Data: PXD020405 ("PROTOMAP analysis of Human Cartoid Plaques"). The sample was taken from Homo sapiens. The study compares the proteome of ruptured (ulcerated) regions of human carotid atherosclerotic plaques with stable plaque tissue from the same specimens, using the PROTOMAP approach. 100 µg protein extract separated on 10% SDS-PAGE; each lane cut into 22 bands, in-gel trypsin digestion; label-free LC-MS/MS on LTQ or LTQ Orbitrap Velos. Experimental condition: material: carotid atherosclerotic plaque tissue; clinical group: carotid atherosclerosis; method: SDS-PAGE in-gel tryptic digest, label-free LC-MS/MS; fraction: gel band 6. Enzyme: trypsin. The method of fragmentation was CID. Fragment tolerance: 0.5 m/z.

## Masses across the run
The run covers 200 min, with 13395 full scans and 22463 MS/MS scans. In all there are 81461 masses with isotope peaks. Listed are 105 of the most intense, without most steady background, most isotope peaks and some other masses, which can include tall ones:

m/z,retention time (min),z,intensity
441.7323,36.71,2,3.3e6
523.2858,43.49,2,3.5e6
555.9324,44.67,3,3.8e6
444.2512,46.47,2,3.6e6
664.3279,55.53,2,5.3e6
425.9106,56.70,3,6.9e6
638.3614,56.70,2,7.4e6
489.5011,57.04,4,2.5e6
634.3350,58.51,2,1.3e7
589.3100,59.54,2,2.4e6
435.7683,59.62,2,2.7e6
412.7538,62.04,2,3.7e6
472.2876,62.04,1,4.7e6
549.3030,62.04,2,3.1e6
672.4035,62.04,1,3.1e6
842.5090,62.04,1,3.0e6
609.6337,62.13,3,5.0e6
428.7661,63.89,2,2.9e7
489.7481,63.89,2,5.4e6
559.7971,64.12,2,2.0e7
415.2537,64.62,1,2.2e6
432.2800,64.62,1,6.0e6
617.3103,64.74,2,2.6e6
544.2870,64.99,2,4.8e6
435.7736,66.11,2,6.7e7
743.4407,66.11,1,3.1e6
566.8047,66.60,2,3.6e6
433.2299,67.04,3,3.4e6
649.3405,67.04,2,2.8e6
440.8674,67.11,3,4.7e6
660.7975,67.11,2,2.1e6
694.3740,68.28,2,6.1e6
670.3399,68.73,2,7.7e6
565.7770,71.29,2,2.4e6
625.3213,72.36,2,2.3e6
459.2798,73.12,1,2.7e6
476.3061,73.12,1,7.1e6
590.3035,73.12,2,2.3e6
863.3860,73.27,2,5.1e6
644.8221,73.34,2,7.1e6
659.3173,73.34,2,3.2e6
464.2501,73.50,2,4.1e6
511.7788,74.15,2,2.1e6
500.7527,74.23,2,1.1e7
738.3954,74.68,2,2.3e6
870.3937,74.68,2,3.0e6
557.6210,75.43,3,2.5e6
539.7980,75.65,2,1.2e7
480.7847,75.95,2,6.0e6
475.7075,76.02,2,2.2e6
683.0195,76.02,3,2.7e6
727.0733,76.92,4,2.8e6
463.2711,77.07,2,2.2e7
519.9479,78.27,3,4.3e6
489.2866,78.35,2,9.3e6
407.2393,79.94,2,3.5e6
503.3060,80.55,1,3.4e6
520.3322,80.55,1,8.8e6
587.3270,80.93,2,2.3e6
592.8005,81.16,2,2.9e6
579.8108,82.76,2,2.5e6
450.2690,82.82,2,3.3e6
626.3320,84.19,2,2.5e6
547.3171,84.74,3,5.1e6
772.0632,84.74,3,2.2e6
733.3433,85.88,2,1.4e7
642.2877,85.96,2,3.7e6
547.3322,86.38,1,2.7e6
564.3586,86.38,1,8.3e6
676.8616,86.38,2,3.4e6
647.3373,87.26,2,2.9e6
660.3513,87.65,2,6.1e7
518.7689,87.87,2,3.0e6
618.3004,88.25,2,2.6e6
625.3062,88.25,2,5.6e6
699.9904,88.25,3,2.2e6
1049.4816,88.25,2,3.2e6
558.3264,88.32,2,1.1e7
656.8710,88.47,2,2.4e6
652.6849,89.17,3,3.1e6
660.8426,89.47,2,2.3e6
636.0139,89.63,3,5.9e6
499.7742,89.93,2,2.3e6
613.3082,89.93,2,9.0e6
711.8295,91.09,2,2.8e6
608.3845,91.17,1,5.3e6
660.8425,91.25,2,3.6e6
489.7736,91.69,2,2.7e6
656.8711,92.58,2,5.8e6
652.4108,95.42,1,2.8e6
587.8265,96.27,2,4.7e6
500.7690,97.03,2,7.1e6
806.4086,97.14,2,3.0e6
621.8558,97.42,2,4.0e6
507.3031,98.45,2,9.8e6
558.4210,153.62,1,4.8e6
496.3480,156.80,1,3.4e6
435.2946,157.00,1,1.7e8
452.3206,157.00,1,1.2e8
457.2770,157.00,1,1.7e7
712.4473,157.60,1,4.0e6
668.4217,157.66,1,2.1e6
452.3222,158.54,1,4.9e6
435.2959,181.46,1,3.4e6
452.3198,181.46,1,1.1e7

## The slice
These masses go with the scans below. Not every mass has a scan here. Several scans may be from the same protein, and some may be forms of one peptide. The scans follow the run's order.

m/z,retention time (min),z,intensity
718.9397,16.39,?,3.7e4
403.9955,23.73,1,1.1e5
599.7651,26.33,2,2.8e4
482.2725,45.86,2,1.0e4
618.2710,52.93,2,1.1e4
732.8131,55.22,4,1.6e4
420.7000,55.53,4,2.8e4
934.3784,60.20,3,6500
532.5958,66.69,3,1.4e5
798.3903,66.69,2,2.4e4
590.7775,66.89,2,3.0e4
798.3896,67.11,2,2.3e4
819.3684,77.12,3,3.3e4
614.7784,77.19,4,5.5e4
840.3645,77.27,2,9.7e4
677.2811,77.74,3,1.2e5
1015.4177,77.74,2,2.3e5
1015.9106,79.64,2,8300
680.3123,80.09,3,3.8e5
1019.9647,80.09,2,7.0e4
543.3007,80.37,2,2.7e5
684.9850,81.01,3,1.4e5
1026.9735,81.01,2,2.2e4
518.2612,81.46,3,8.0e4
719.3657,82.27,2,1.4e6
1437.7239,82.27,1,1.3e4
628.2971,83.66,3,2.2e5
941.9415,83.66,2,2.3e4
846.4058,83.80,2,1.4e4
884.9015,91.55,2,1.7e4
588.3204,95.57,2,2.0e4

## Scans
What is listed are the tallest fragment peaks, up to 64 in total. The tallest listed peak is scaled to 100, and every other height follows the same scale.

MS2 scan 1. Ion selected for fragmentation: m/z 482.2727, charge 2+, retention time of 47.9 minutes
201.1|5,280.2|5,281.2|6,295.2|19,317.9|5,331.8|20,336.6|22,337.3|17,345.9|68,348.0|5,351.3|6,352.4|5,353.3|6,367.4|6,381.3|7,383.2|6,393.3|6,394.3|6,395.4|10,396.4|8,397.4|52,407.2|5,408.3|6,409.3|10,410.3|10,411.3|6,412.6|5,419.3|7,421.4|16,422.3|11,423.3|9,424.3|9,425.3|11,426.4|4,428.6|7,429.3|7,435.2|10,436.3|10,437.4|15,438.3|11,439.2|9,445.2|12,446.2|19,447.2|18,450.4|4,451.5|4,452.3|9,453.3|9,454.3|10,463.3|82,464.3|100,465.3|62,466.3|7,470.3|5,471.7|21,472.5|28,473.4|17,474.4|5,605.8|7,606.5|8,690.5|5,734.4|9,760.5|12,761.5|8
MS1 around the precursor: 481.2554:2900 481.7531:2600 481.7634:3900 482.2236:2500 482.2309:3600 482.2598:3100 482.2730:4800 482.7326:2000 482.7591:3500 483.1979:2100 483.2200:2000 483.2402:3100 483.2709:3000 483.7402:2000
Assigned peaks: 419.3 y3, 471.7 precursor-H2O++, 734.4 y5
Call: LLEWMIR with an M+3 precursor
Match confidence: outside chance
From: Ciliogenesis and planar polarity effector 1 (CPLANE1, Q9H799), if the peptide is right

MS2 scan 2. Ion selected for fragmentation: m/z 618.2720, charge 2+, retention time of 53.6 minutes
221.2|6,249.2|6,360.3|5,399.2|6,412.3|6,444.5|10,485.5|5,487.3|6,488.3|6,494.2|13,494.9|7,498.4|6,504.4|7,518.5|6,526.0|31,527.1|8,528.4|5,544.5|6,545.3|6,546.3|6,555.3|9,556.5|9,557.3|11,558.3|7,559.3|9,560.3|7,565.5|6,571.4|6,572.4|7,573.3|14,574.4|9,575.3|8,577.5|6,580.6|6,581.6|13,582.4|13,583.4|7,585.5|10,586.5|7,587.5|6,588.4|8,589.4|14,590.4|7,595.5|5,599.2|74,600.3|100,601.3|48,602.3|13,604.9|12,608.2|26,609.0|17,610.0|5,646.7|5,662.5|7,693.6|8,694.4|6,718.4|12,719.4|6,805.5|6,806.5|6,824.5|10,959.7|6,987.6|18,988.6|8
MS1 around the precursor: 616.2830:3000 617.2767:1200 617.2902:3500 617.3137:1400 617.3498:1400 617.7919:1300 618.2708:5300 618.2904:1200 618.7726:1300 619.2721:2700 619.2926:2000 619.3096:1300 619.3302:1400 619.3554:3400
Assigned peaks: 221.2 a2, 249.2 b2, 412.3 b3, 494.2 y8++, 806.5 y7-H2O, 824.5 y7, 987.6 y8, 988.6 y8 isotope
Call: TFYSC[+57.0215]TTE[+14.0157]GR
Match confidence: outside chance
From: Fibronectin (FN1, P02751), if the peptide is right

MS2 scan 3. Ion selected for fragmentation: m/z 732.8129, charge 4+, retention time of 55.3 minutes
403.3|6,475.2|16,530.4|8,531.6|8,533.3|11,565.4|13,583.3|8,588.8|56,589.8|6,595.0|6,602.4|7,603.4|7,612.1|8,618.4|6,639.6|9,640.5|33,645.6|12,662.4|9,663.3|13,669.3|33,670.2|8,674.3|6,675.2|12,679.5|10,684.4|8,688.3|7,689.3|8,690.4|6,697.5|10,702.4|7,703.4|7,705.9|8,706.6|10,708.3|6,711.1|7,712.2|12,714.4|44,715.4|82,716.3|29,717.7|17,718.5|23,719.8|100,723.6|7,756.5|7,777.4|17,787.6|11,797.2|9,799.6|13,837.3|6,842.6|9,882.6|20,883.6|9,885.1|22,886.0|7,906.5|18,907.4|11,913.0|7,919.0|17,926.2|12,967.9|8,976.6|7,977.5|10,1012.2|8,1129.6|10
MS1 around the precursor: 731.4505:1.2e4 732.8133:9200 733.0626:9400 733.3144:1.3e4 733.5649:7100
Assigned peaks: 530.4 b8++, 533.3 y4, 588.8 b15+++, 595.0 b9++, 662.4 y5, 669.3 y12++, 675.2 b18+++, 714.4 b12-H2O++, 723.6 b12++, 777.4 y6, 797.2 b13++, 842.6 y15++ or b22+++, 882.6 b15++, 906.5 y7, 907.4 y7 isotope, 919.0 b24+++, 926.2 b16++, 976.6 b17++, 977.5 y8, 1012.2 b18++
Call: KREEEEEEEGSIM[+15.9949]NGSTAEDEEQTR
Match confidence: secure
From: Nexilin (NEXN, Q0ZGT2)

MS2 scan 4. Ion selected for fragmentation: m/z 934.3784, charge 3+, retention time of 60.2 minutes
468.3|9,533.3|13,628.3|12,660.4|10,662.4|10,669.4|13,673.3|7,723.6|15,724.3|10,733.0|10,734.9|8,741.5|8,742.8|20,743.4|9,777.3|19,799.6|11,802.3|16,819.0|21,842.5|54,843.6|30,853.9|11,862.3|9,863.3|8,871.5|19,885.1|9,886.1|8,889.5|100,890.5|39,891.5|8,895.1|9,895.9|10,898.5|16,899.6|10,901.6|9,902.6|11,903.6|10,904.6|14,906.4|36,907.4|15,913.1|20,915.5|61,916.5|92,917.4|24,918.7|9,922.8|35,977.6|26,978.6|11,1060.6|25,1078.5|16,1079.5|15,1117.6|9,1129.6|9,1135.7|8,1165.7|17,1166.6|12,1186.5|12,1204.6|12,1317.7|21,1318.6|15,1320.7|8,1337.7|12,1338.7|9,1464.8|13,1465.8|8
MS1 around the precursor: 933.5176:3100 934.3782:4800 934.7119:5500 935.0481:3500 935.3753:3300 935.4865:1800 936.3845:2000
Relative to scan 3, this peptide measures about 127.11 Da lighter. Recurring here: scan 3's y4, y5, y6, y7, y8 and y12++. Moved by the same mass, divided by the ion's charge: scan 3's b15++ to 819.0 (b14++ here), b17++ to 913.1 (b16++ here).
Assigned peaks: 533.3 y4, 662.4 y5, 669.4 y12++, 673.3 b5, 733.0 b12++, 742.8 y13++, 777.3 y6, 799.6 y14++, 802.3 b6, 819.0 b14++, 842.5 y15++, 871.5 y16++, 889.5 y7-NH3, 890.5 y7-NH3 isotope, 906.4 y7, 907.4 y7 isotope, 913.1 b16++, 977.6 y8, 978.6 y8 isotope, 1060.6 b8 or y9-H2O, 1078.5 y9, 1117.6 b9, 1129.6 y20++, 1165.7 y10, 1166.6 y10 isotope, 1186.5 b10-H2O, 1204.6 b10, 1317.7 b11, 1318.6 b11 isotope, 1320.7 y12-NH3, 1337.7 y12, 1338.7 y12 isotope, 1464.8 b12, 1465.8 b12 isotope
Call: REEEEEEEGSIM[+15.9949]N[+0.9840]GSTAEDEEQTR
Match confidence: probable
From: Nexilin (NEXN, Q0ZGT2)

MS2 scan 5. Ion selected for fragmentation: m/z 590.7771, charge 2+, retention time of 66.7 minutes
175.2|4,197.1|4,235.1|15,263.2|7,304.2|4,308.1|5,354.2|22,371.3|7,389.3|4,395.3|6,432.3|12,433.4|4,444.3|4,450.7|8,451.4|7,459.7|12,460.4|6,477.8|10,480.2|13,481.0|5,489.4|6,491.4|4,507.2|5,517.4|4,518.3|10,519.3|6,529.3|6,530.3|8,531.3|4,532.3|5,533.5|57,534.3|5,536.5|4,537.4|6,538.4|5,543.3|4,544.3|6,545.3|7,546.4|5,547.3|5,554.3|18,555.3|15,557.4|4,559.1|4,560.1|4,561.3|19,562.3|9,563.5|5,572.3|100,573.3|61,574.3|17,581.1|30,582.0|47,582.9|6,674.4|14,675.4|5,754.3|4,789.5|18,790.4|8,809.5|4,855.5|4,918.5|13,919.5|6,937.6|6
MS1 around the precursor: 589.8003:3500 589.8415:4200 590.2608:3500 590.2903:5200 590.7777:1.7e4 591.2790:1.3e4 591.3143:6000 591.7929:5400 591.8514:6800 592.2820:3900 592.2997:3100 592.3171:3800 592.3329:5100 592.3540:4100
Assigned peaks: 175.2 y1, 235.1 a2, 263.2 b2, 304.2 y2, 395.3 y6++, 432.3 y3, 433.4 y3 isotope, 459.7 y7++, 507.2 b4, 533.5 y8++, 543.3 y4-H2O, 544.3 y4-NH3, 561.3 y4, 562.3 y4 isotope, 582.0 precursor-H2O++, 674.4 y5, 675.4 y5 isotope, 789.5 y6, 790.4 y6 isotope, 918.5 y7, 919.5 y7 isotope
Call: N[+0.9840]FEDLEKER
Match confidence: secure
From: Nexilin (NEXN, Q0ZGT2)

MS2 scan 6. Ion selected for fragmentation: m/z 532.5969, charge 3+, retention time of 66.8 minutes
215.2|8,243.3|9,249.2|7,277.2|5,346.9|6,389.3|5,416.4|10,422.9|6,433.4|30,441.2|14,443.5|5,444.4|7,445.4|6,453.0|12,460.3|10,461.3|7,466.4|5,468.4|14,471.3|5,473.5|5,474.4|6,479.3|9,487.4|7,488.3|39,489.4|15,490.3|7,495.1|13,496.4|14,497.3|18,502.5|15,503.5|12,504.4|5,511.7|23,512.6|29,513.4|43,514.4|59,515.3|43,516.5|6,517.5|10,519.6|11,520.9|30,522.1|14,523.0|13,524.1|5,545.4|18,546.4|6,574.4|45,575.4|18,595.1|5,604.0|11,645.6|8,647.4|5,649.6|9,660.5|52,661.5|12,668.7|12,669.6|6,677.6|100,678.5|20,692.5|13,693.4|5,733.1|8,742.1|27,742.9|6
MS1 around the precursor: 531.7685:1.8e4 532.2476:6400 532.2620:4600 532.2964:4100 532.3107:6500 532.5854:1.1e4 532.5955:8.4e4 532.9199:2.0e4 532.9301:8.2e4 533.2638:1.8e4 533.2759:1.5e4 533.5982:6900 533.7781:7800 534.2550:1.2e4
Assigned peaks: 215.2 a2, 243.3 b2, 416.4 y3, 453.0 b7++, 495.1 y11+++, 517.5 b8-H2O++, 545.4 y4, 546.4 y4 isotope, 604.0 y9++, 647.4 b5, 677.6 y10++, 692.5 y5, 693.4 y5 isotope, 742.1 y11++
Call: LEM[+15.9949]EKQEFEQLR
Match confidence: secure
From: Nexilin (NEXN, Q0ZGT2)

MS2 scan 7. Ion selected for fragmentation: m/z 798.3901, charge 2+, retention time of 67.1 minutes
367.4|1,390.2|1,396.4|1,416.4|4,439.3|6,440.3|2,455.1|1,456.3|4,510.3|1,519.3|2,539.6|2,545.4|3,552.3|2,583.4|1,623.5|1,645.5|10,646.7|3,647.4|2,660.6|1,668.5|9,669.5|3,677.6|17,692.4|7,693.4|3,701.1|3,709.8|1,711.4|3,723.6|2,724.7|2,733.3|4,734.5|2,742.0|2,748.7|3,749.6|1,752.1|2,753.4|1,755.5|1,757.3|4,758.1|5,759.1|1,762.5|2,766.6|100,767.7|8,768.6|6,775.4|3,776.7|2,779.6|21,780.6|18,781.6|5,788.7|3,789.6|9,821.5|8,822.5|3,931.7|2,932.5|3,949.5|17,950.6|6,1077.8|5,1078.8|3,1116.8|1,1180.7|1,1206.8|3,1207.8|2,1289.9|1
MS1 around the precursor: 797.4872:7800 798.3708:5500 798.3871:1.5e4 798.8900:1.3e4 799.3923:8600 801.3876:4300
The same neutral mass as scan 6, in a different charge state and at about the same time. Recurring here: that scan's b5, y3, y4, y5, y10++ and y11++.
Assigned peaks: 416.4 y3, 519.3 b4, 545.4 y4, 647.4 b5, 668.5 y10-H2O++, 677.6 y10++, 692.4 y5, 693.4 y5 isotope, 742.0 y11++, 775.4 b6, 789.6 precursor-H2O++, 821.5 y6, 822.5 y6 isotope, 932.5 y7-NH3, 949.5 y7, 950.6 y7 isotope
Call: LEM[+15.9949]EKQEFEQLR
Match confidence: secure
From: Nexilin (NEXN, Q0ZGT2)

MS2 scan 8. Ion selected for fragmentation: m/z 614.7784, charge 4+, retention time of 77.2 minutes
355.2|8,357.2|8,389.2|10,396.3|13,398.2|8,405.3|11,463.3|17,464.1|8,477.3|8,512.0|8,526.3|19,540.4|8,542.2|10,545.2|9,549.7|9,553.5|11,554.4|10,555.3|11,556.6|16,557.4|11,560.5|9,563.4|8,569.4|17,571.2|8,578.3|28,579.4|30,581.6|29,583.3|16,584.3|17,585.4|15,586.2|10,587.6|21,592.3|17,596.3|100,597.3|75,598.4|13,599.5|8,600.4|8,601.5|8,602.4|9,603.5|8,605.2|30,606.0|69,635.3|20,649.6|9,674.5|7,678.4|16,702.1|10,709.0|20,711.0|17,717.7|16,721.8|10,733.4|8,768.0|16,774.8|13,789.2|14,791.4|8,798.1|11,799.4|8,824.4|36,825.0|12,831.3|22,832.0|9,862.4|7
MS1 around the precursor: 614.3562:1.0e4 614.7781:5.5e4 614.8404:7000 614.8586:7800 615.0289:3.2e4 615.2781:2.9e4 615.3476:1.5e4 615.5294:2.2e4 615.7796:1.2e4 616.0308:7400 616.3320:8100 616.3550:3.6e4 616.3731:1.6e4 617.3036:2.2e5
Assigned peaks: 512.0 b8++, 555.3 b9++, 592.3 y5, 674.5 y12++, 733.4 b6, 768.0 b13++, 798.1 y14++, 824.4 b14++
Call: DC[+57.0215]KDVDEC[+57.0215]SLKPSIC[+57.0215]GTAVC[+71.0371]K
Match confidence: outside chance
From: Vitamin K-dependent protein S (PROS1, P07225), if the peptide is right

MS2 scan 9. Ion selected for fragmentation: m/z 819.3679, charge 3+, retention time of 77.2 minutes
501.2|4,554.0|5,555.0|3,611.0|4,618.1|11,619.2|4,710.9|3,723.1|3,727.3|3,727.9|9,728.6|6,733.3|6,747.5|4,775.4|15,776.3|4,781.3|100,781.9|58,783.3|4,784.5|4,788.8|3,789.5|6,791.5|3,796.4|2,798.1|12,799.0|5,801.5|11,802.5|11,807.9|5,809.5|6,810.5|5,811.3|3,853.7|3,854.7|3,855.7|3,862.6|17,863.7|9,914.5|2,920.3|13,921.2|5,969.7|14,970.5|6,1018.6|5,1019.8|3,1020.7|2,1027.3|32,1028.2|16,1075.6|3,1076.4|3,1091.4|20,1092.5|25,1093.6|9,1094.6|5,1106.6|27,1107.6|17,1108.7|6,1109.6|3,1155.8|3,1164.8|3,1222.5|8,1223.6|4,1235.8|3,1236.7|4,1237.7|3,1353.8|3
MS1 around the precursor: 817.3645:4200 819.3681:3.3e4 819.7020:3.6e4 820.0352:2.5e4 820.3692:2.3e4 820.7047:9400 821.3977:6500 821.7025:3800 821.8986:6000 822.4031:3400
Assigned peaks: 554.0 y10++, 618.1 y11++, 727.9 y19+++, 733.3 b6, 781.3 y20+++, 798.1 y14++, 809.5 y7, 862.6 y15++, 920.3 y16++, 969.7 y17++, 1027.3 y18++, 1091.4 b9-H2O or y19++, 1092.5 b9-NH3, 1093.6 b9-NH3 isotope, 1106.6 y10, 1107.6 y10 isotope, 1222.5 b10, 1223.6 b10 isotope
Call: DC[+57.0215]KDVDEC[+57.0215]SLKPSIC[+57.0215]GTAVC[+71.0371]K
Match confidence: favoured
From: Vitamin K-dependent protein S (PROS1, P07225), if the peptide is right

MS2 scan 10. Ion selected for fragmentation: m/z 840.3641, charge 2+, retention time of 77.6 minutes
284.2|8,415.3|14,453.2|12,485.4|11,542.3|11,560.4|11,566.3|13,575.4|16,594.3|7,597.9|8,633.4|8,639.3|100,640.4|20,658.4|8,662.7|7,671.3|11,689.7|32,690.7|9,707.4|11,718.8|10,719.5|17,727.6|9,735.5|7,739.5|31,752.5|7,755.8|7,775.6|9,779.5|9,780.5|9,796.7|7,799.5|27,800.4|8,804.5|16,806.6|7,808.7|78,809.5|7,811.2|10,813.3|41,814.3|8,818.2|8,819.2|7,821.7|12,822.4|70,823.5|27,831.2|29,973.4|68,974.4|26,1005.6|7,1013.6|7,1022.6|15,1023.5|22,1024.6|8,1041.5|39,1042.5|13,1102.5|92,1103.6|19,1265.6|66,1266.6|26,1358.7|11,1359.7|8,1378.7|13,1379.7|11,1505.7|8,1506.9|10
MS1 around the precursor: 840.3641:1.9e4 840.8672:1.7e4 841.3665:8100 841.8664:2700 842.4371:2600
Assigned peaks: 284.2 b3-H2O, 415.3 b4, 485.4 y3, 542.3 y4, 560.4 b5-H2O, 633.4 y9++, 639.3 y5, 640.4 y5 isotope, 689.7 y10++, 707.4 b6, 739.5 y11++, 813.3 y6, 814.3 y6 isotope, 831.2 precursor-H2O++, 973.4 y7, 974.4 y7 isotope, 1013.6 a8, 1023.5 b8-H2O, 1024.6 b8-H2O isotope, 1041.5 b8, 1042.5 b8 isotope, 1102.5 y8, 1103.6 y8 isotope, 1265.6 y9, 1266.6 y9 isotope, 1358.7 b11, 1359.7 b11 isotope, 1378.7 y10, 1379.7 y10 isotope, 1505.7 b12
Call: TTVLYEC[+57.0215]C[+71.0371]PGYM[+15.9949]R
Match confidence: favoured
Next best: TTVLYEC[+57.0215]C[+71.0371]P[+15.9949]GYMR (outside chance)
The fragments leave the site open.
From: Periostin (POSTN, Q15063)

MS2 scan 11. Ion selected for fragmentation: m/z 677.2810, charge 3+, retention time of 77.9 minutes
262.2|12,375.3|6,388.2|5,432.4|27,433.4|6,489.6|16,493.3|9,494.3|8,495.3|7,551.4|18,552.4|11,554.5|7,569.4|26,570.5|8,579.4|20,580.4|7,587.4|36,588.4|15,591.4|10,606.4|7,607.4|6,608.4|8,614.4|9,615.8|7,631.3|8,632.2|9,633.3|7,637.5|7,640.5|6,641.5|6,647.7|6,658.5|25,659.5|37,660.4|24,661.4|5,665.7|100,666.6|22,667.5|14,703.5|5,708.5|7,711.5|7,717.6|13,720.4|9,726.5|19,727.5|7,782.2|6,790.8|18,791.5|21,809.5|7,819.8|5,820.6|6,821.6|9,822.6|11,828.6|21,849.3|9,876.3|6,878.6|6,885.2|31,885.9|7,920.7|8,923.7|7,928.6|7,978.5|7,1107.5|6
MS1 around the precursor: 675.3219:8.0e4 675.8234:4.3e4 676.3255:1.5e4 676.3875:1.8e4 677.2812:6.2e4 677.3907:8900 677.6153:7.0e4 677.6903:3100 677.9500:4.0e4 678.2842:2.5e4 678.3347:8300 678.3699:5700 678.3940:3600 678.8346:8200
Assigned peaks: 262.2 y2, 375.3 y3, 388.2 b3-NH3, 432.4 y4, 433.4 y4 isotope, 489.6 b8++, 554.5 b9++, 579.4 y5, 580.4 y5 isotope, 591.4 y10++ or b5, 717.6 b12-H2O++, 720.4 b6 or y12++, 726.5 b12++, 790.8 b13-H2O++, 809.5 y7, 828.6 b14++, 849.3 b7, 885.2 b15++, 923.7 y8, 928.6 b16++, 978.5 b8, 1107.5 b9
Call: QEM[+15.9949]GEEEEENETFGLSR
Match confidence: secure
From: Nexilin (NEXN, Q0ZGT2)

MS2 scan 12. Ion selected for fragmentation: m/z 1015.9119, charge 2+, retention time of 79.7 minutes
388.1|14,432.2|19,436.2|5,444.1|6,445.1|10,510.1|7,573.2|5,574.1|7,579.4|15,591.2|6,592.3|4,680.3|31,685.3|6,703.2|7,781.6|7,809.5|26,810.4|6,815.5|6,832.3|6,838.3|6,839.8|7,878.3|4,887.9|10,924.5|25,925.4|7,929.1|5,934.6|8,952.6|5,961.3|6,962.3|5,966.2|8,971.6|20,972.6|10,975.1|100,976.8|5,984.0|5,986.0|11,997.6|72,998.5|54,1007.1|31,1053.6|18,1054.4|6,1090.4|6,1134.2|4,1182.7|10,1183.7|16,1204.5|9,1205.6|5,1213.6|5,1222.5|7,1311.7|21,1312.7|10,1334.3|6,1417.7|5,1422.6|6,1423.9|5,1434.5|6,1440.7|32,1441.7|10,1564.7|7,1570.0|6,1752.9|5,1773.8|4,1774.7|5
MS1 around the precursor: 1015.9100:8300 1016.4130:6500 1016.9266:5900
Relative to scan 11, the neutral mass is about 0.99 Da heavier. Shared peaks include scan 11's y4, y5 and y7.
Assigned peaks: 388.1 b3-NH3, 432.2 y4, 444.1 b4-H2O, 445.1 b4-NH3, 573.2 b5-H2O, 579.4 y5, 591.2 b5, 680.3 y6, 703.2 b6-NH3, 809.5 y7, 810.4 y7 isotope, 832.3 b7-NH3, 887.9 y15++, 924.5 y8, 925.4 y8 isotope, 961.3 b8-NH3, 1007.1 precursor-H2O++, 1053.6 y9, 1090.4 b9-NH3, 1182.7 y10, 1204.5 b10-H2O, 1222.5 b10, 1311.7 y11, 1312.7 y11 isotope, 1422.6 y12-H2O, 1434.5 b12-H2O, 1440.7 y12, 1441.7 y12 isotope, 1773.8 y15, 1774.7 y15 isotope
Call: QEM[+15.9949]GEEEEEN[+0.9840]ETFGLSR
Match confidence: secure
From: Nexilin (NEXN, Q0ZGT2)

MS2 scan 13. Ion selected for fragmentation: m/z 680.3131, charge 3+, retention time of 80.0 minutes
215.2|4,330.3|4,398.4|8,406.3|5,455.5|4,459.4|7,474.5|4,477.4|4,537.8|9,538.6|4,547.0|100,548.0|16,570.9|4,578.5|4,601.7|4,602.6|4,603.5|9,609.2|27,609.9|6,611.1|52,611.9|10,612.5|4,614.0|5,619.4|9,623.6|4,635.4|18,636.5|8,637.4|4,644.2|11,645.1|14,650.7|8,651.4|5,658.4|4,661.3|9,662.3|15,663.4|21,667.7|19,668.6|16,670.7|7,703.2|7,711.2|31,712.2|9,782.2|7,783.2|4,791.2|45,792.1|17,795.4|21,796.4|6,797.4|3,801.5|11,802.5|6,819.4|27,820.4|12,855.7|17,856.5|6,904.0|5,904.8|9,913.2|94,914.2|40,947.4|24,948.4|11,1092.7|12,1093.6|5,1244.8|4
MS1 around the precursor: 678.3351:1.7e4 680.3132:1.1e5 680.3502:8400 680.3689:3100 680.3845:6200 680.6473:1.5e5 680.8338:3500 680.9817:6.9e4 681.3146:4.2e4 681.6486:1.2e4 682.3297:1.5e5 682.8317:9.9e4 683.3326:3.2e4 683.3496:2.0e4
Assigned peaks: 215.2 b2, 330.3 b3, 398.4 y7++, 406.3 y3, 477.4 y4, 547.0 y10++, 578.5 y5, 609.2 y16+++, 611.1 y11++, 614.0 b11-H2O++, 619.4 b5, 635.4 y6, 636.5 y6 isotope, 667.7 y12++, 711.2 y13++, 791.2 y14++, 795.4 y7, 796.4 y7 isotope, 801.5 b7-H2O, 802.5 b7-H2O isotope, 819.4 b7, 820.4 b7 isotope, 855.7 y15++, 904.0 y16-H2O++, 913.2 y16++, 947.4 b8 or b17++, 1092.7 y10, 1093.6 y10 isotope, 1244.8 b11
Call: DVDEC[+57.0215]SLKPSIC[+57.0215]GTAVC[+57.0215]K
Match confidence: secure
From: Vitamin K-dependent protein S (PROS1, P07225)

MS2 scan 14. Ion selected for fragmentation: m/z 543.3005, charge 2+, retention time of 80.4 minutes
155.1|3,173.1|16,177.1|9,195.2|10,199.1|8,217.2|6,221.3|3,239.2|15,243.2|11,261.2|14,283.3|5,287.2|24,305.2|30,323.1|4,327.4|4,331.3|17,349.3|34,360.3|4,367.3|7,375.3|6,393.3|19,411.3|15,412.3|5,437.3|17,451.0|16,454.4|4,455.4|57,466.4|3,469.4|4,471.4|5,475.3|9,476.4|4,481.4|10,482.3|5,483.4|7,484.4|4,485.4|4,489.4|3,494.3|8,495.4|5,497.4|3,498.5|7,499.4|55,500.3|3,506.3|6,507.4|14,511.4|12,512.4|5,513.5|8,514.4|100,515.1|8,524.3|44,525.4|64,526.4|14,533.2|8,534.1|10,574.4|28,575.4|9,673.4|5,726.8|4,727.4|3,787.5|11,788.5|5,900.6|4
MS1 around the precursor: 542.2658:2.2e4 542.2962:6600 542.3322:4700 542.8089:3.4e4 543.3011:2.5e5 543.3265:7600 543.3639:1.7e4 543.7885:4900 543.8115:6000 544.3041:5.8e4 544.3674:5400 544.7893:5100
Assigned peaks: 360.3 y3, 475.3 y4, 494.3 b5-H2O, 534.1 precursor-H2O++, 574.4 y5, 575.4 y5 isotope, 673.4 y6
Call: ALLN[+0.9840]VVDNAR
Match confidence: uncertain
From: 5'-3' exonuclease PLD3 (PLD3, Q8IV08), if the peptide is right

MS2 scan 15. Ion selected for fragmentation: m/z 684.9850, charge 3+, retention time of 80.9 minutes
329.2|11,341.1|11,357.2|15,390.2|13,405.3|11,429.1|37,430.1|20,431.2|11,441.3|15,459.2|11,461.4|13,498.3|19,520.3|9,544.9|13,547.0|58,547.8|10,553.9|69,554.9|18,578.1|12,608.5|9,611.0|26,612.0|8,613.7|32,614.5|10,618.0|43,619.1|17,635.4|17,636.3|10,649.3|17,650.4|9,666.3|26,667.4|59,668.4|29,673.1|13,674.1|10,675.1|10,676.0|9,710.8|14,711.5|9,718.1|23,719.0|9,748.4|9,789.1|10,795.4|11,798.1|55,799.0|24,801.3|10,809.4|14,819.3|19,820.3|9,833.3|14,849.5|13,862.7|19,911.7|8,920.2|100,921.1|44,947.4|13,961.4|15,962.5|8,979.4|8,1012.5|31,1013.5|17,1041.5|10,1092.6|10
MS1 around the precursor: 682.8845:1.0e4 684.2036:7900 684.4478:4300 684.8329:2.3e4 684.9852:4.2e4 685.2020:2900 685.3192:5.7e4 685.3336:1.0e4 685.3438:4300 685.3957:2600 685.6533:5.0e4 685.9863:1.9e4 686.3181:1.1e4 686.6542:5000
Against scan 13, the neutral mass is about 14.02 Da heavier. Shared peaks include that scan's y5, y6, y7, y10, y10++, y11++, y12++ and y13++. Moved by the same mass, divided by the ion's charge: that scan's b7 to 833.3, y14++ to 798.1, y15++ to 862.7, y16++ to 920.2, y16+++ to 613.7.
Assigned peaks: 459.2 b4, 498.3 y9++, 547.0 y10++, 578.1 y5, 611.0 y11++, 613.7 y16+++, 635.4 y6, 667.4 y12++, 710.8 y13++, 789.1 b14++ or y14-H2O++, 795.4 y7, 798.1 y14++, 833.3 b7, 862.7 y15++, 920.2 y16++, 961.4 b8, 962.5 b8 isotope, 1092.6 y10
Call: DVDEC[+71.0371]SLKPSIC[+57.0215]GTAVC[+57.0215]K
Match confidence: probable
From: Vitamin K-dependent protein S (PROS1, P07225)

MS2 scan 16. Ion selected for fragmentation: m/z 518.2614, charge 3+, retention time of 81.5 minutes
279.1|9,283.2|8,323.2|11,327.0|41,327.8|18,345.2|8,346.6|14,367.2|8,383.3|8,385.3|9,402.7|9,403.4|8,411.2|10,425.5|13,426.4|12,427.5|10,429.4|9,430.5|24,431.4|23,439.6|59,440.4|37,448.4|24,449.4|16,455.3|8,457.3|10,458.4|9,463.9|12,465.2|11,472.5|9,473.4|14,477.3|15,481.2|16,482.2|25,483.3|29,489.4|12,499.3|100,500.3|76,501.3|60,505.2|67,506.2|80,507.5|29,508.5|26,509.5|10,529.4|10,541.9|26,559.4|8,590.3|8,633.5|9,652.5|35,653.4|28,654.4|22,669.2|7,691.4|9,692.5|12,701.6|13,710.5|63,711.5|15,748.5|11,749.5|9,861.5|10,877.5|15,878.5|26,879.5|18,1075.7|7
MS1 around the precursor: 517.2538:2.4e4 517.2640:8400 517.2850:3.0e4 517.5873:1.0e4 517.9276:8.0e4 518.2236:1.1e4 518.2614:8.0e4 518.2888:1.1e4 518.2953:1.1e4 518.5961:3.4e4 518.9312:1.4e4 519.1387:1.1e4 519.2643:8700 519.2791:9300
Assigned peaks: 402.7 y7++, 457.3 b6-H2O, 477.3 y4, 529.4 b11-H2O++, 590.3 y5, 633.5 y11++, 669.2 y12++, 691.4 y6, 710.5 b14++, 861.5 b9, 1075.7 b11
Call: GSAASTC[+57.0215]ILTIESKN with an M+1 precursor
Match confidence: uncertain
From: Nexilin (NEXN, Q0ZGT2), if the peptide is right

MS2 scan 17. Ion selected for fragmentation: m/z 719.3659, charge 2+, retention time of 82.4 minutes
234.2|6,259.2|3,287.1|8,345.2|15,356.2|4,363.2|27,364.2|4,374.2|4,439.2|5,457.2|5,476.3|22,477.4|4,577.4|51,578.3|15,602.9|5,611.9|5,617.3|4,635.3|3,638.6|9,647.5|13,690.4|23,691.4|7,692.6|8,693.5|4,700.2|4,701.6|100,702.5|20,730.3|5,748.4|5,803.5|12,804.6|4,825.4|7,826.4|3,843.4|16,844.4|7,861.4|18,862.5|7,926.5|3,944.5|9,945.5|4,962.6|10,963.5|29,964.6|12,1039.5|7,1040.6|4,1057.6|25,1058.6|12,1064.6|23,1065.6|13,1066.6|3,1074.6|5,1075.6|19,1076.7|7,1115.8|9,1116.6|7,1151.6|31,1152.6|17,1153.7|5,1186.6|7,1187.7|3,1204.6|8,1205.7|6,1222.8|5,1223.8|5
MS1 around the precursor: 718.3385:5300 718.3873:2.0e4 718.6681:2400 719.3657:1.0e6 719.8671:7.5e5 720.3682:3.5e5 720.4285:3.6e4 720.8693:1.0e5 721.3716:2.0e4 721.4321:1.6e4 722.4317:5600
Assigned peaks: 234.2 y2, 259.2 a4, 287.1 b4, 345.2 y3-H2O, 356.2 b5-H2O, 363.2 y3, 364.2 y3 isotope, 374.2 b5, 457.2 b6-H2O, 476.3 y4, 477.4 y4 isotope, 577.4 y5, 578.3 y5 isotope, 611.9 y11++, 617.3 b7-H2O, 635.3 b7, 638.6 y12-H2O++, 647.5 y12++, 690.4 y6, 691.4 y6 isotope, 730.3 b8-H2O, 748.4 b8, 803.5 y7, 804.6 y7 isotope, 843.4 b9-H2O, 844.4 b9-H2O isotope, 861.4 b9, 862.5 b9 isotope, 944.5 b10-H2O, 962.6 b10, 963.5 y8, 964.6 y8 isotope, 1057.6 b11-H2O, 1058.6 b11-H2O isotope, 1064.6 y9, 1065.6 y9 isotope, 1075.6 b11, 1076.7 b11 isotope, 1151.6 y10, 1152.6 y10 isotope, 1186.6 b12-H2O, 1187.7 b12-H2O isotope, 1204.6 b12, 1222.8 y11
Call: GSAASTC[+57.0215]ILTIESK
Match confidence: secure
From: Nexilin (NEXN, Q0ZGT2)

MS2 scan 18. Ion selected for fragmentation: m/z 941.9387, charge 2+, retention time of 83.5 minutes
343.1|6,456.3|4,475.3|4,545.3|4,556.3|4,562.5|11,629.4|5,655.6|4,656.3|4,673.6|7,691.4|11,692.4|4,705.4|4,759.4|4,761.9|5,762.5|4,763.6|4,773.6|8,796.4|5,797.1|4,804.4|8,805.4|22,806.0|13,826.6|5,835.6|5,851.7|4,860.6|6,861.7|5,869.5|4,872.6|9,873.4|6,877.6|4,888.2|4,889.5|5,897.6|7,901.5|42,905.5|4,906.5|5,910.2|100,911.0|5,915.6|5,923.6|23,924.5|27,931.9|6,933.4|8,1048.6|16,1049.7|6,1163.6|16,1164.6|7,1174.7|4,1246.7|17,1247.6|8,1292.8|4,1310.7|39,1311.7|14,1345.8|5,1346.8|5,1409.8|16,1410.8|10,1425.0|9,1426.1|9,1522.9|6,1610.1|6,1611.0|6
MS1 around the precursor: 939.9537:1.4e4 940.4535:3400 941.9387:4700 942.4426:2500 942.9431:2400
Assigned peaks: 343.1 b3-H2O, 456.3 b4-H2O, 475.3 y4, 562.5 y5, 673.6 y6-H2O, 691.4 y6, 705.4 y12++, 804.4 y7, 805.4 y14++, 835.6 b7, 915.6 y8-H2O, 1048.6 y9, 1049.7 y9 isotope, 1163.6 y10, 1174.7 b10-H2O, 1292.8 y11-H2O, 1310.7 y11, 1311.7 y11 isotope, 1409.8 y12, 1410.8 y12 isotope, 1522.9 y13
Call: C[+57.0215]LSLVM[+15.9949]DDEIESEAKK
Match confidence: secure
From: Nexilin (NEXN, Q0ZGT2)

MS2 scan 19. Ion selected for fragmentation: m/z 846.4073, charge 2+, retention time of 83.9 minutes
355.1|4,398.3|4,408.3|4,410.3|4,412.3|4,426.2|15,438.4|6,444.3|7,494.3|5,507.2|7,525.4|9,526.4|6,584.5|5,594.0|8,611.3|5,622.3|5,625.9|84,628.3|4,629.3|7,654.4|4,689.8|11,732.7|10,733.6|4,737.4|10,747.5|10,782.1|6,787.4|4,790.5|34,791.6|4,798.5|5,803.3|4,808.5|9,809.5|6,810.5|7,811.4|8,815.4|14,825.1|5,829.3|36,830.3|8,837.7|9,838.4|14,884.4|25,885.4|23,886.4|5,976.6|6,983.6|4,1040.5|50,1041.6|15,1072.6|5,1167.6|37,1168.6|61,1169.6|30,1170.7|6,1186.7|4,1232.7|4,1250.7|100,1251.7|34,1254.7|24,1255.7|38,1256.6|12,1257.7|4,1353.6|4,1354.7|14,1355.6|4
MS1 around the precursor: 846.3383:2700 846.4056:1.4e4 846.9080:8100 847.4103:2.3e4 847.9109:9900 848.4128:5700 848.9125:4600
Assigned peaks: 410.3 a4, 438.4 b4, 507.2 b5-H2O, 525.4 b5, 584.5 y10++, 622.3 b6, 808.5 b8, 809.5 b8 isotope, 837.7 precursor-H2O++, 884.4 y7, 1167.6 y10, 1254.7 y11, 1353.6 y12
Call: LPQVSPADSGE[+14.0157]YVC[+57.0215]R
Match confidence: outside chance
Next best: LPQVSPADSGEYVC[+57.0215]R[+14.0157] (outside chance)
The fragments leave the site open.
From: Basement membrane-specific heparan sulfate proteoglycan core protein (HSPG2, P98160), if the peptide is right

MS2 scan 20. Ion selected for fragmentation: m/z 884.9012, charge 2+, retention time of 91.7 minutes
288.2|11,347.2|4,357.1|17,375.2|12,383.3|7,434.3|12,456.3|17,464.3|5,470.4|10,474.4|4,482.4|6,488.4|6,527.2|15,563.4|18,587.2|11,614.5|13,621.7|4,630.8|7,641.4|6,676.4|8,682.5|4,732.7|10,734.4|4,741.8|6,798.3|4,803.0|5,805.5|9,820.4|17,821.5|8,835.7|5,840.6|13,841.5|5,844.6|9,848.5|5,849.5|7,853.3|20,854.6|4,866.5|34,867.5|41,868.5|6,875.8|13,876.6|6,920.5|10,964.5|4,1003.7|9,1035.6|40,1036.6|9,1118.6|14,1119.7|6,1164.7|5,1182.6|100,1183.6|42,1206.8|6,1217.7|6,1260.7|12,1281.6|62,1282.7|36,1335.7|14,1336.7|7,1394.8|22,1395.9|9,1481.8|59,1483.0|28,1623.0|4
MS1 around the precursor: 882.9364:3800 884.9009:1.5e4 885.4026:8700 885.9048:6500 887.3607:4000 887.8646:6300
Assigned peaks: 288.2 b2, 375.2 b3, 434.3 y4, 470.4 b4-H2O, 488.4 b4, 563.4 y5, 587.2 b5, 641.4 y11++, 676.4 y6, 734.4 b6, 805.5 y7, 849.5 b7, 875.8 precursor-H2O++, 920.5 y8, 964.5 b8, 1035.6 y9, 1036.6 y9 isotope, 1164.7 y10-H2O, 1182.6 y10, 1183.6 y10 isotope, 1206.8 b10, 1281.6 y11, 1282.7 y11 isotope, 1335.7 b11, 1336.7 b11 isotope, 1394.8 y12, 1395.9 y12 isotope, 1481.8 y13, 1483.0 y13 isotope
Call: C[+71.0371]LSLVM[+15.9949]DDEIESEAK
Match confidence: probable
From: Nexilin (NEXN, Q0ZGT2)

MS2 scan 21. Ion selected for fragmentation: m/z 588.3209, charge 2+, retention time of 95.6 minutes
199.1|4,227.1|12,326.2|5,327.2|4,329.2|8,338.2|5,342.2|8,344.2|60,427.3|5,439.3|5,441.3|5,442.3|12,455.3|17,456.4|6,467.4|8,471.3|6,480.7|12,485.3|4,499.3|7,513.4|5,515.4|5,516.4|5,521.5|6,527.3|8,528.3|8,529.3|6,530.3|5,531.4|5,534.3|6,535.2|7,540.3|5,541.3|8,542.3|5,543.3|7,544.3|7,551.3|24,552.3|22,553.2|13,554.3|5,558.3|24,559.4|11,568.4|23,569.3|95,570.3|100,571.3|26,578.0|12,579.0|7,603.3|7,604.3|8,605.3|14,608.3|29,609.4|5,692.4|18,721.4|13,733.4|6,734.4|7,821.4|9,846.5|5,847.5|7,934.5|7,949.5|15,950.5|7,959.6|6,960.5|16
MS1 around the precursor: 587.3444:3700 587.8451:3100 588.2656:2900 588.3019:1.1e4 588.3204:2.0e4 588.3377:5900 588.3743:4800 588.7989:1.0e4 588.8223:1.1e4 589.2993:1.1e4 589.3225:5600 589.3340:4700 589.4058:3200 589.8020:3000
Assigned peaks: 199.1 a2, 227.1 b2, 342.2 b3, 427.3 a4, 455.3 b4, 456.4 b4 isotope, 534.3 y4-NH3, 551.3 y4, 568.4 b5, 608.3 y5, 609.4 y5 isotope, 721.4 y6, 949.5 y8, 950.5 y8 isotope
Call: ILDILGE[+14.0157]TC[+57.0215]K
Match confidence: uncertain
From: Scaffold attachment factor B1 (SAFB, Q15424) (or a close relative), if the peptide is right

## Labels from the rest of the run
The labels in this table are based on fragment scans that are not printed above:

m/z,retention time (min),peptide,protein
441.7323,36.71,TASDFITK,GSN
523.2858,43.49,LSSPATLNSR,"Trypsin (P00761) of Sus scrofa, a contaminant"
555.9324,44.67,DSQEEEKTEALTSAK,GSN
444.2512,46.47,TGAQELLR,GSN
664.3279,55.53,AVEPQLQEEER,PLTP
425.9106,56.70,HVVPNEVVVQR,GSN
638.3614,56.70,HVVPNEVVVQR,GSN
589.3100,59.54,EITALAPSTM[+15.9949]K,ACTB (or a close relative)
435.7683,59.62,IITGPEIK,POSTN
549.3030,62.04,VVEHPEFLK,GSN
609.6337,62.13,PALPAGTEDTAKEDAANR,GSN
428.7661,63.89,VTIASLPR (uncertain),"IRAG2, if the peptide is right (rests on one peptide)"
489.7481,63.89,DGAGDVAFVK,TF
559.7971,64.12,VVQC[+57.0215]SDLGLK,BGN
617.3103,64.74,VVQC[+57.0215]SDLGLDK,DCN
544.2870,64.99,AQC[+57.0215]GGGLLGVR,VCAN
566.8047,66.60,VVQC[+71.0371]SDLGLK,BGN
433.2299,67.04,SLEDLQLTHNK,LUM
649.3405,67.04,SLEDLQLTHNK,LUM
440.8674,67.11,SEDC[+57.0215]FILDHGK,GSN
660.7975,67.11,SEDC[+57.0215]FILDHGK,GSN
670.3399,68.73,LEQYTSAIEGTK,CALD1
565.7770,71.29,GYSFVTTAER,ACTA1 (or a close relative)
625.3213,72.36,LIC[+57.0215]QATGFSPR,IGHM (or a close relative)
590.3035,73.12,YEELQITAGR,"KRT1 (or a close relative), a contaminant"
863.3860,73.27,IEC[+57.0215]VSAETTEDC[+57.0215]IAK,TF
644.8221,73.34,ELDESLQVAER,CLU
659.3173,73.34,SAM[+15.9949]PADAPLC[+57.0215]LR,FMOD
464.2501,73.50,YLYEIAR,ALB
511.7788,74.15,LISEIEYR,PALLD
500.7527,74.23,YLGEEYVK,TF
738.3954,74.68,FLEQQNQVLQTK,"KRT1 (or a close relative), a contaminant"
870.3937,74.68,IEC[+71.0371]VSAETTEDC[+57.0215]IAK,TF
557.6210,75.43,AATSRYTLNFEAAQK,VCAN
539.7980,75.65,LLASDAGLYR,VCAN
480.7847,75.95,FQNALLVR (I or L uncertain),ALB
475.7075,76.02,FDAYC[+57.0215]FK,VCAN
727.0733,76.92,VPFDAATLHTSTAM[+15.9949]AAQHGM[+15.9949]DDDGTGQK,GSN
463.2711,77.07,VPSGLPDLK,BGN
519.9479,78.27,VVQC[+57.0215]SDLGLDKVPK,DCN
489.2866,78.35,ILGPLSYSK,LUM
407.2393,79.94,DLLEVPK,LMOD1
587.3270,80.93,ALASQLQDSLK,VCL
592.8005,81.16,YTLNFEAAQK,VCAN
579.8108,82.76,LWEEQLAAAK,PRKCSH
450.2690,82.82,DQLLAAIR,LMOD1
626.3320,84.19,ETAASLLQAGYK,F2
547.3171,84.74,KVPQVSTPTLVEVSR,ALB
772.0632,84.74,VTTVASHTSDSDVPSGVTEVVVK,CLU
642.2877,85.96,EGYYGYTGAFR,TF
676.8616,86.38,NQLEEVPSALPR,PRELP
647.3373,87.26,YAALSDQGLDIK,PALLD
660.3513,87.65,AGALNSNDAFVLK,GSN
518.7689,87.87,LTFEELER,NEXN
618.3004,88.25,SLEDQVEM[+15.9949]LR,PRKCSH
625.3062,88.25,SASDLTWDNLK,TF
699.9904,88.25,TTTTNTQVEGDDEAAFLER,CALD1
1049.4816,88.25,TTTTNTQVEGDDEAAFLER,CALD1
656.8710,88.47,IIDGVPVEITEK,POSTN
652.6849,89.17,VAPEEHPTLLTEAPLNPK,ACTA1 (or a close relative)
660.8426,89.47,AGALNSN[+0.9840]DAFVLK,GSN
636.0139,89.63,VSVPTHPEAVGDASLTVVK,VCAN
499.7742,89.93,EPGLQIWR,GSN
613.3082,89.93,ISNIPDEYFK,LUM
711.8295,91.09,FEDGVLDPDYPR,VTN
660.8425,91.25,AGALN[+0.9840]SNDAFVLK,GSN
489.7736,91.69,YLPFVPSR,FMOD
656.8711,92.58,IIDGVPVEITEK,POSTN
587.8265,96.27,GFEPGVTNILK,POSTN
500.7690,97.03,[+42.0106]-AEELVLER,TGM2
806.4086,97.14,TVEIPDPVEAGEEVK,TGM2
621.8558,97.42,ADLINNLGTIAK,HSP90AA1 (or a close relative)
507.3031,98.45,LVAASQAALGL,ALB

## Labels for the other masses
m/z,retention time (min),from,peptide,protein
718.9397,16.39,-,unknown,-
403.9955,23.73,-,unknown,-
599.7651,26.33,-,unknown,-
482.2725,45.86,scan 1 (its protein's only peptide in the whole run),LLEWMIR with an M+3 precursor (only a guess),"CPLANE1, if the peptide is right (rests on one peptide)"
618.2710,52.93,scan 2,TFYSC[+57.0215]TTE[+14.0157]GR (only a guess),"FN1, if the peptide is right"
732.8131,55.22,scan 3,KREEEEEEEGSIM[+15.9949]NGSTAEDEEQTR,NEXN
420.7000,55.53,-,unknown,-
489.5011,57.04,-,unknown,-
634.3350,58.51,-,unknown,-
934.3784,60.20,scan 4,REEEEEEEGSIM[+15.9949]N[+0.9840]GSTAEDEEQTR,NEXN
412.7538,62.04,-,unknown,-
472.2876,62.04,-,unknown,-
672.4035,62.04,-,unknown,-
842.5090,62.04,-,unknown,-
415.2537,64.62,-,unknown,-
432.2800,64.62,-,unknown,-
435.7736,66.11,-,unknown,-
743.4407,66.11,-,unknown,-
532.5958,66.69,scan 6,LEM[+15.9949]EKQEFEQLR,NEXN
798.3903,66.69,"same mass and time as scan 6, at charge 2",LEM[+15.9949]EKQEFEQLR,NEXN
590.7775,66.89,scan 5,N[+0.9840]FEDLEKER,NEXN
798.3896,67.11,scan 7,LEM[+15.9949]EKQEFEQLR,NEXN
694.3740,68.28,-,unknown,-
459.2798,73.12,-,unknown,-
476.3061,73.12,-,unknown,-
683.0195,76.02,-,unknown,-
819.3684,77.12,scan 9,DC[+57.0215]KDVDEC[+57.0215]SLKPSIC[+57.0215]GTAVC[+71.0371]K (uncertain),"PROS1, if the peptide is right"
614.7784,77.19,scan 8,DC[+57.0215]KDVDEC[+57.0215]SLKPSIC[+57.0215]GTAVC[+71.0371]K (only a guess),"PROS1, if the peptide is right"
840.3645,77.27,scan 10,TTVLYEC[+57.0215]C[+71.0371]PGYM[+15.9949]R (site uncertain),POSTN
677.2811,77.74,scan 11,QEM[+15.9949]GEEEEENETFGLSR,NEXN
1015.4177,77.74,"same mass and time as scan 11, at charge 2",QEM[+15.9949]GEEEEENETFGLSR,NEXN
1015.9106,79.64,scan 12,QEM[+15.9949]GEEEEEN[+0.9840]ETFGLSR,NEXN
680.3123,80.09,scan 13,DVDEC[+57.0215]SLKPSIC[+57.0215]GTAVC[+57.0215]K,PROS1
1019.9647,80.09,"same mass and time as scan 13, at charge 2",DVDEC[+57.0215]SLKPSIC[+57.0215]GTAVC[+57.0215]K,PROS1
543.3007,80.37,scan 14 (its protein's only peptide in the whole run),ALLN[+0.9840]VVDNAR (uncertain),"PLD3, if the peptide is right (rests on one peptide)"
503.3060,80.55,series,"probably a PEG-type polymer or detergent, one of a series with steps of C2H4O",-
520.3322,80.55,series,"probably a PEG-type polymer or detergent, one of a series with steps of C2H4O",-
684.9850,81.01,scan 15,DVDEC[+71.0371]SLKPSIC[+57.0215]GTAVC[+57.0215]K,PROS1
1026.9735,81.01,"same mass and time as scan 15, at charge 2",DVDEC[+71.0371]SLKPSIC[+57.0215]GTAVC[+57.0215]K,PROS1
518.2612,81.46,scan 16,GSAASTC[+57.0215]ILTIESKN with an M+1 precursor (uncertain),"NEXN, if the peptide is right"
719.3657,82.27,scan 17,GSAASTC[+57.0215]ILTIESK,NEXN
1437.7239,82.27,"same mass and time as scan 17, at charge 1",GSAASTC[+57.0215]ILTIESK,NEXN
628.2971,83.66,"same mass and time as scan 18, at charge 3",C[+57.0215]LSLVM[+15.9949]DDEIESEAKK,NEXN
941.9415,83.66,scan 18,C[+57.0215]LSLVM[+15.9949]DDEIESEAKK,NEXN
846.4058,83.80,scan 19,LPQVSPADSGE[+14.0157]YVC[+57.0215]R (only a guess),"HSPG2, if the peptide is right"
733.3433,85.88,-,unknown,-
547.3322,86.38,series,"probably a PEG-type polymer or detergent, one of a series with steps of C2H4O",-
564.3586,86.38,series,"probably a PEG-type polymer or detergent, one of a series with steps of C2H4O",-
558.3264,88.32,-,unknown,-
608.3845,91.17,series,"probably a PEG-type polymer or detergent, one of a series with steps of C2H4O",-
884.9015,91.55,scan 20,C[+71.0371]LSLVM[+15.9949]DDEIESEAK,NEXN
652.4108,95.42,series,"probably a PEG-type polymer or detergent, one of a series with steps of C2H4O",-
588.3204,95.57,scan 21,ILDILGE[+14.0157]TC[+57.0215]K (only a guess),"SAFB (or a close relative), if the peptide is right"
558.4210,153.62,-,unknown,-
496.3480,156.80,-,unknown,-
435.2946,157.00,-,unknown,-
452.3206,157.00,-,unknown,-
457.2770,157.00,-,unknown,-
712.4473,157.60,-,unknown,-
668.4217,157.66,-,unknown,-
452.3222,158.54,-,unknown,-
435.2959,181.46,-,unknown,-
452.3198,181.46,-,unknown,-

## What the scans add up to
- Scans 3, 4, 5, 6, 7, 11, 12, 17, 18 and 20: 8 peptides of Nexilin (NEXN, Q0ZGT2). These scans cover residues 188-196, 224-239, 401-429, 554-578 and 661-674 of its 675 residues. Scan 16 may belong here too.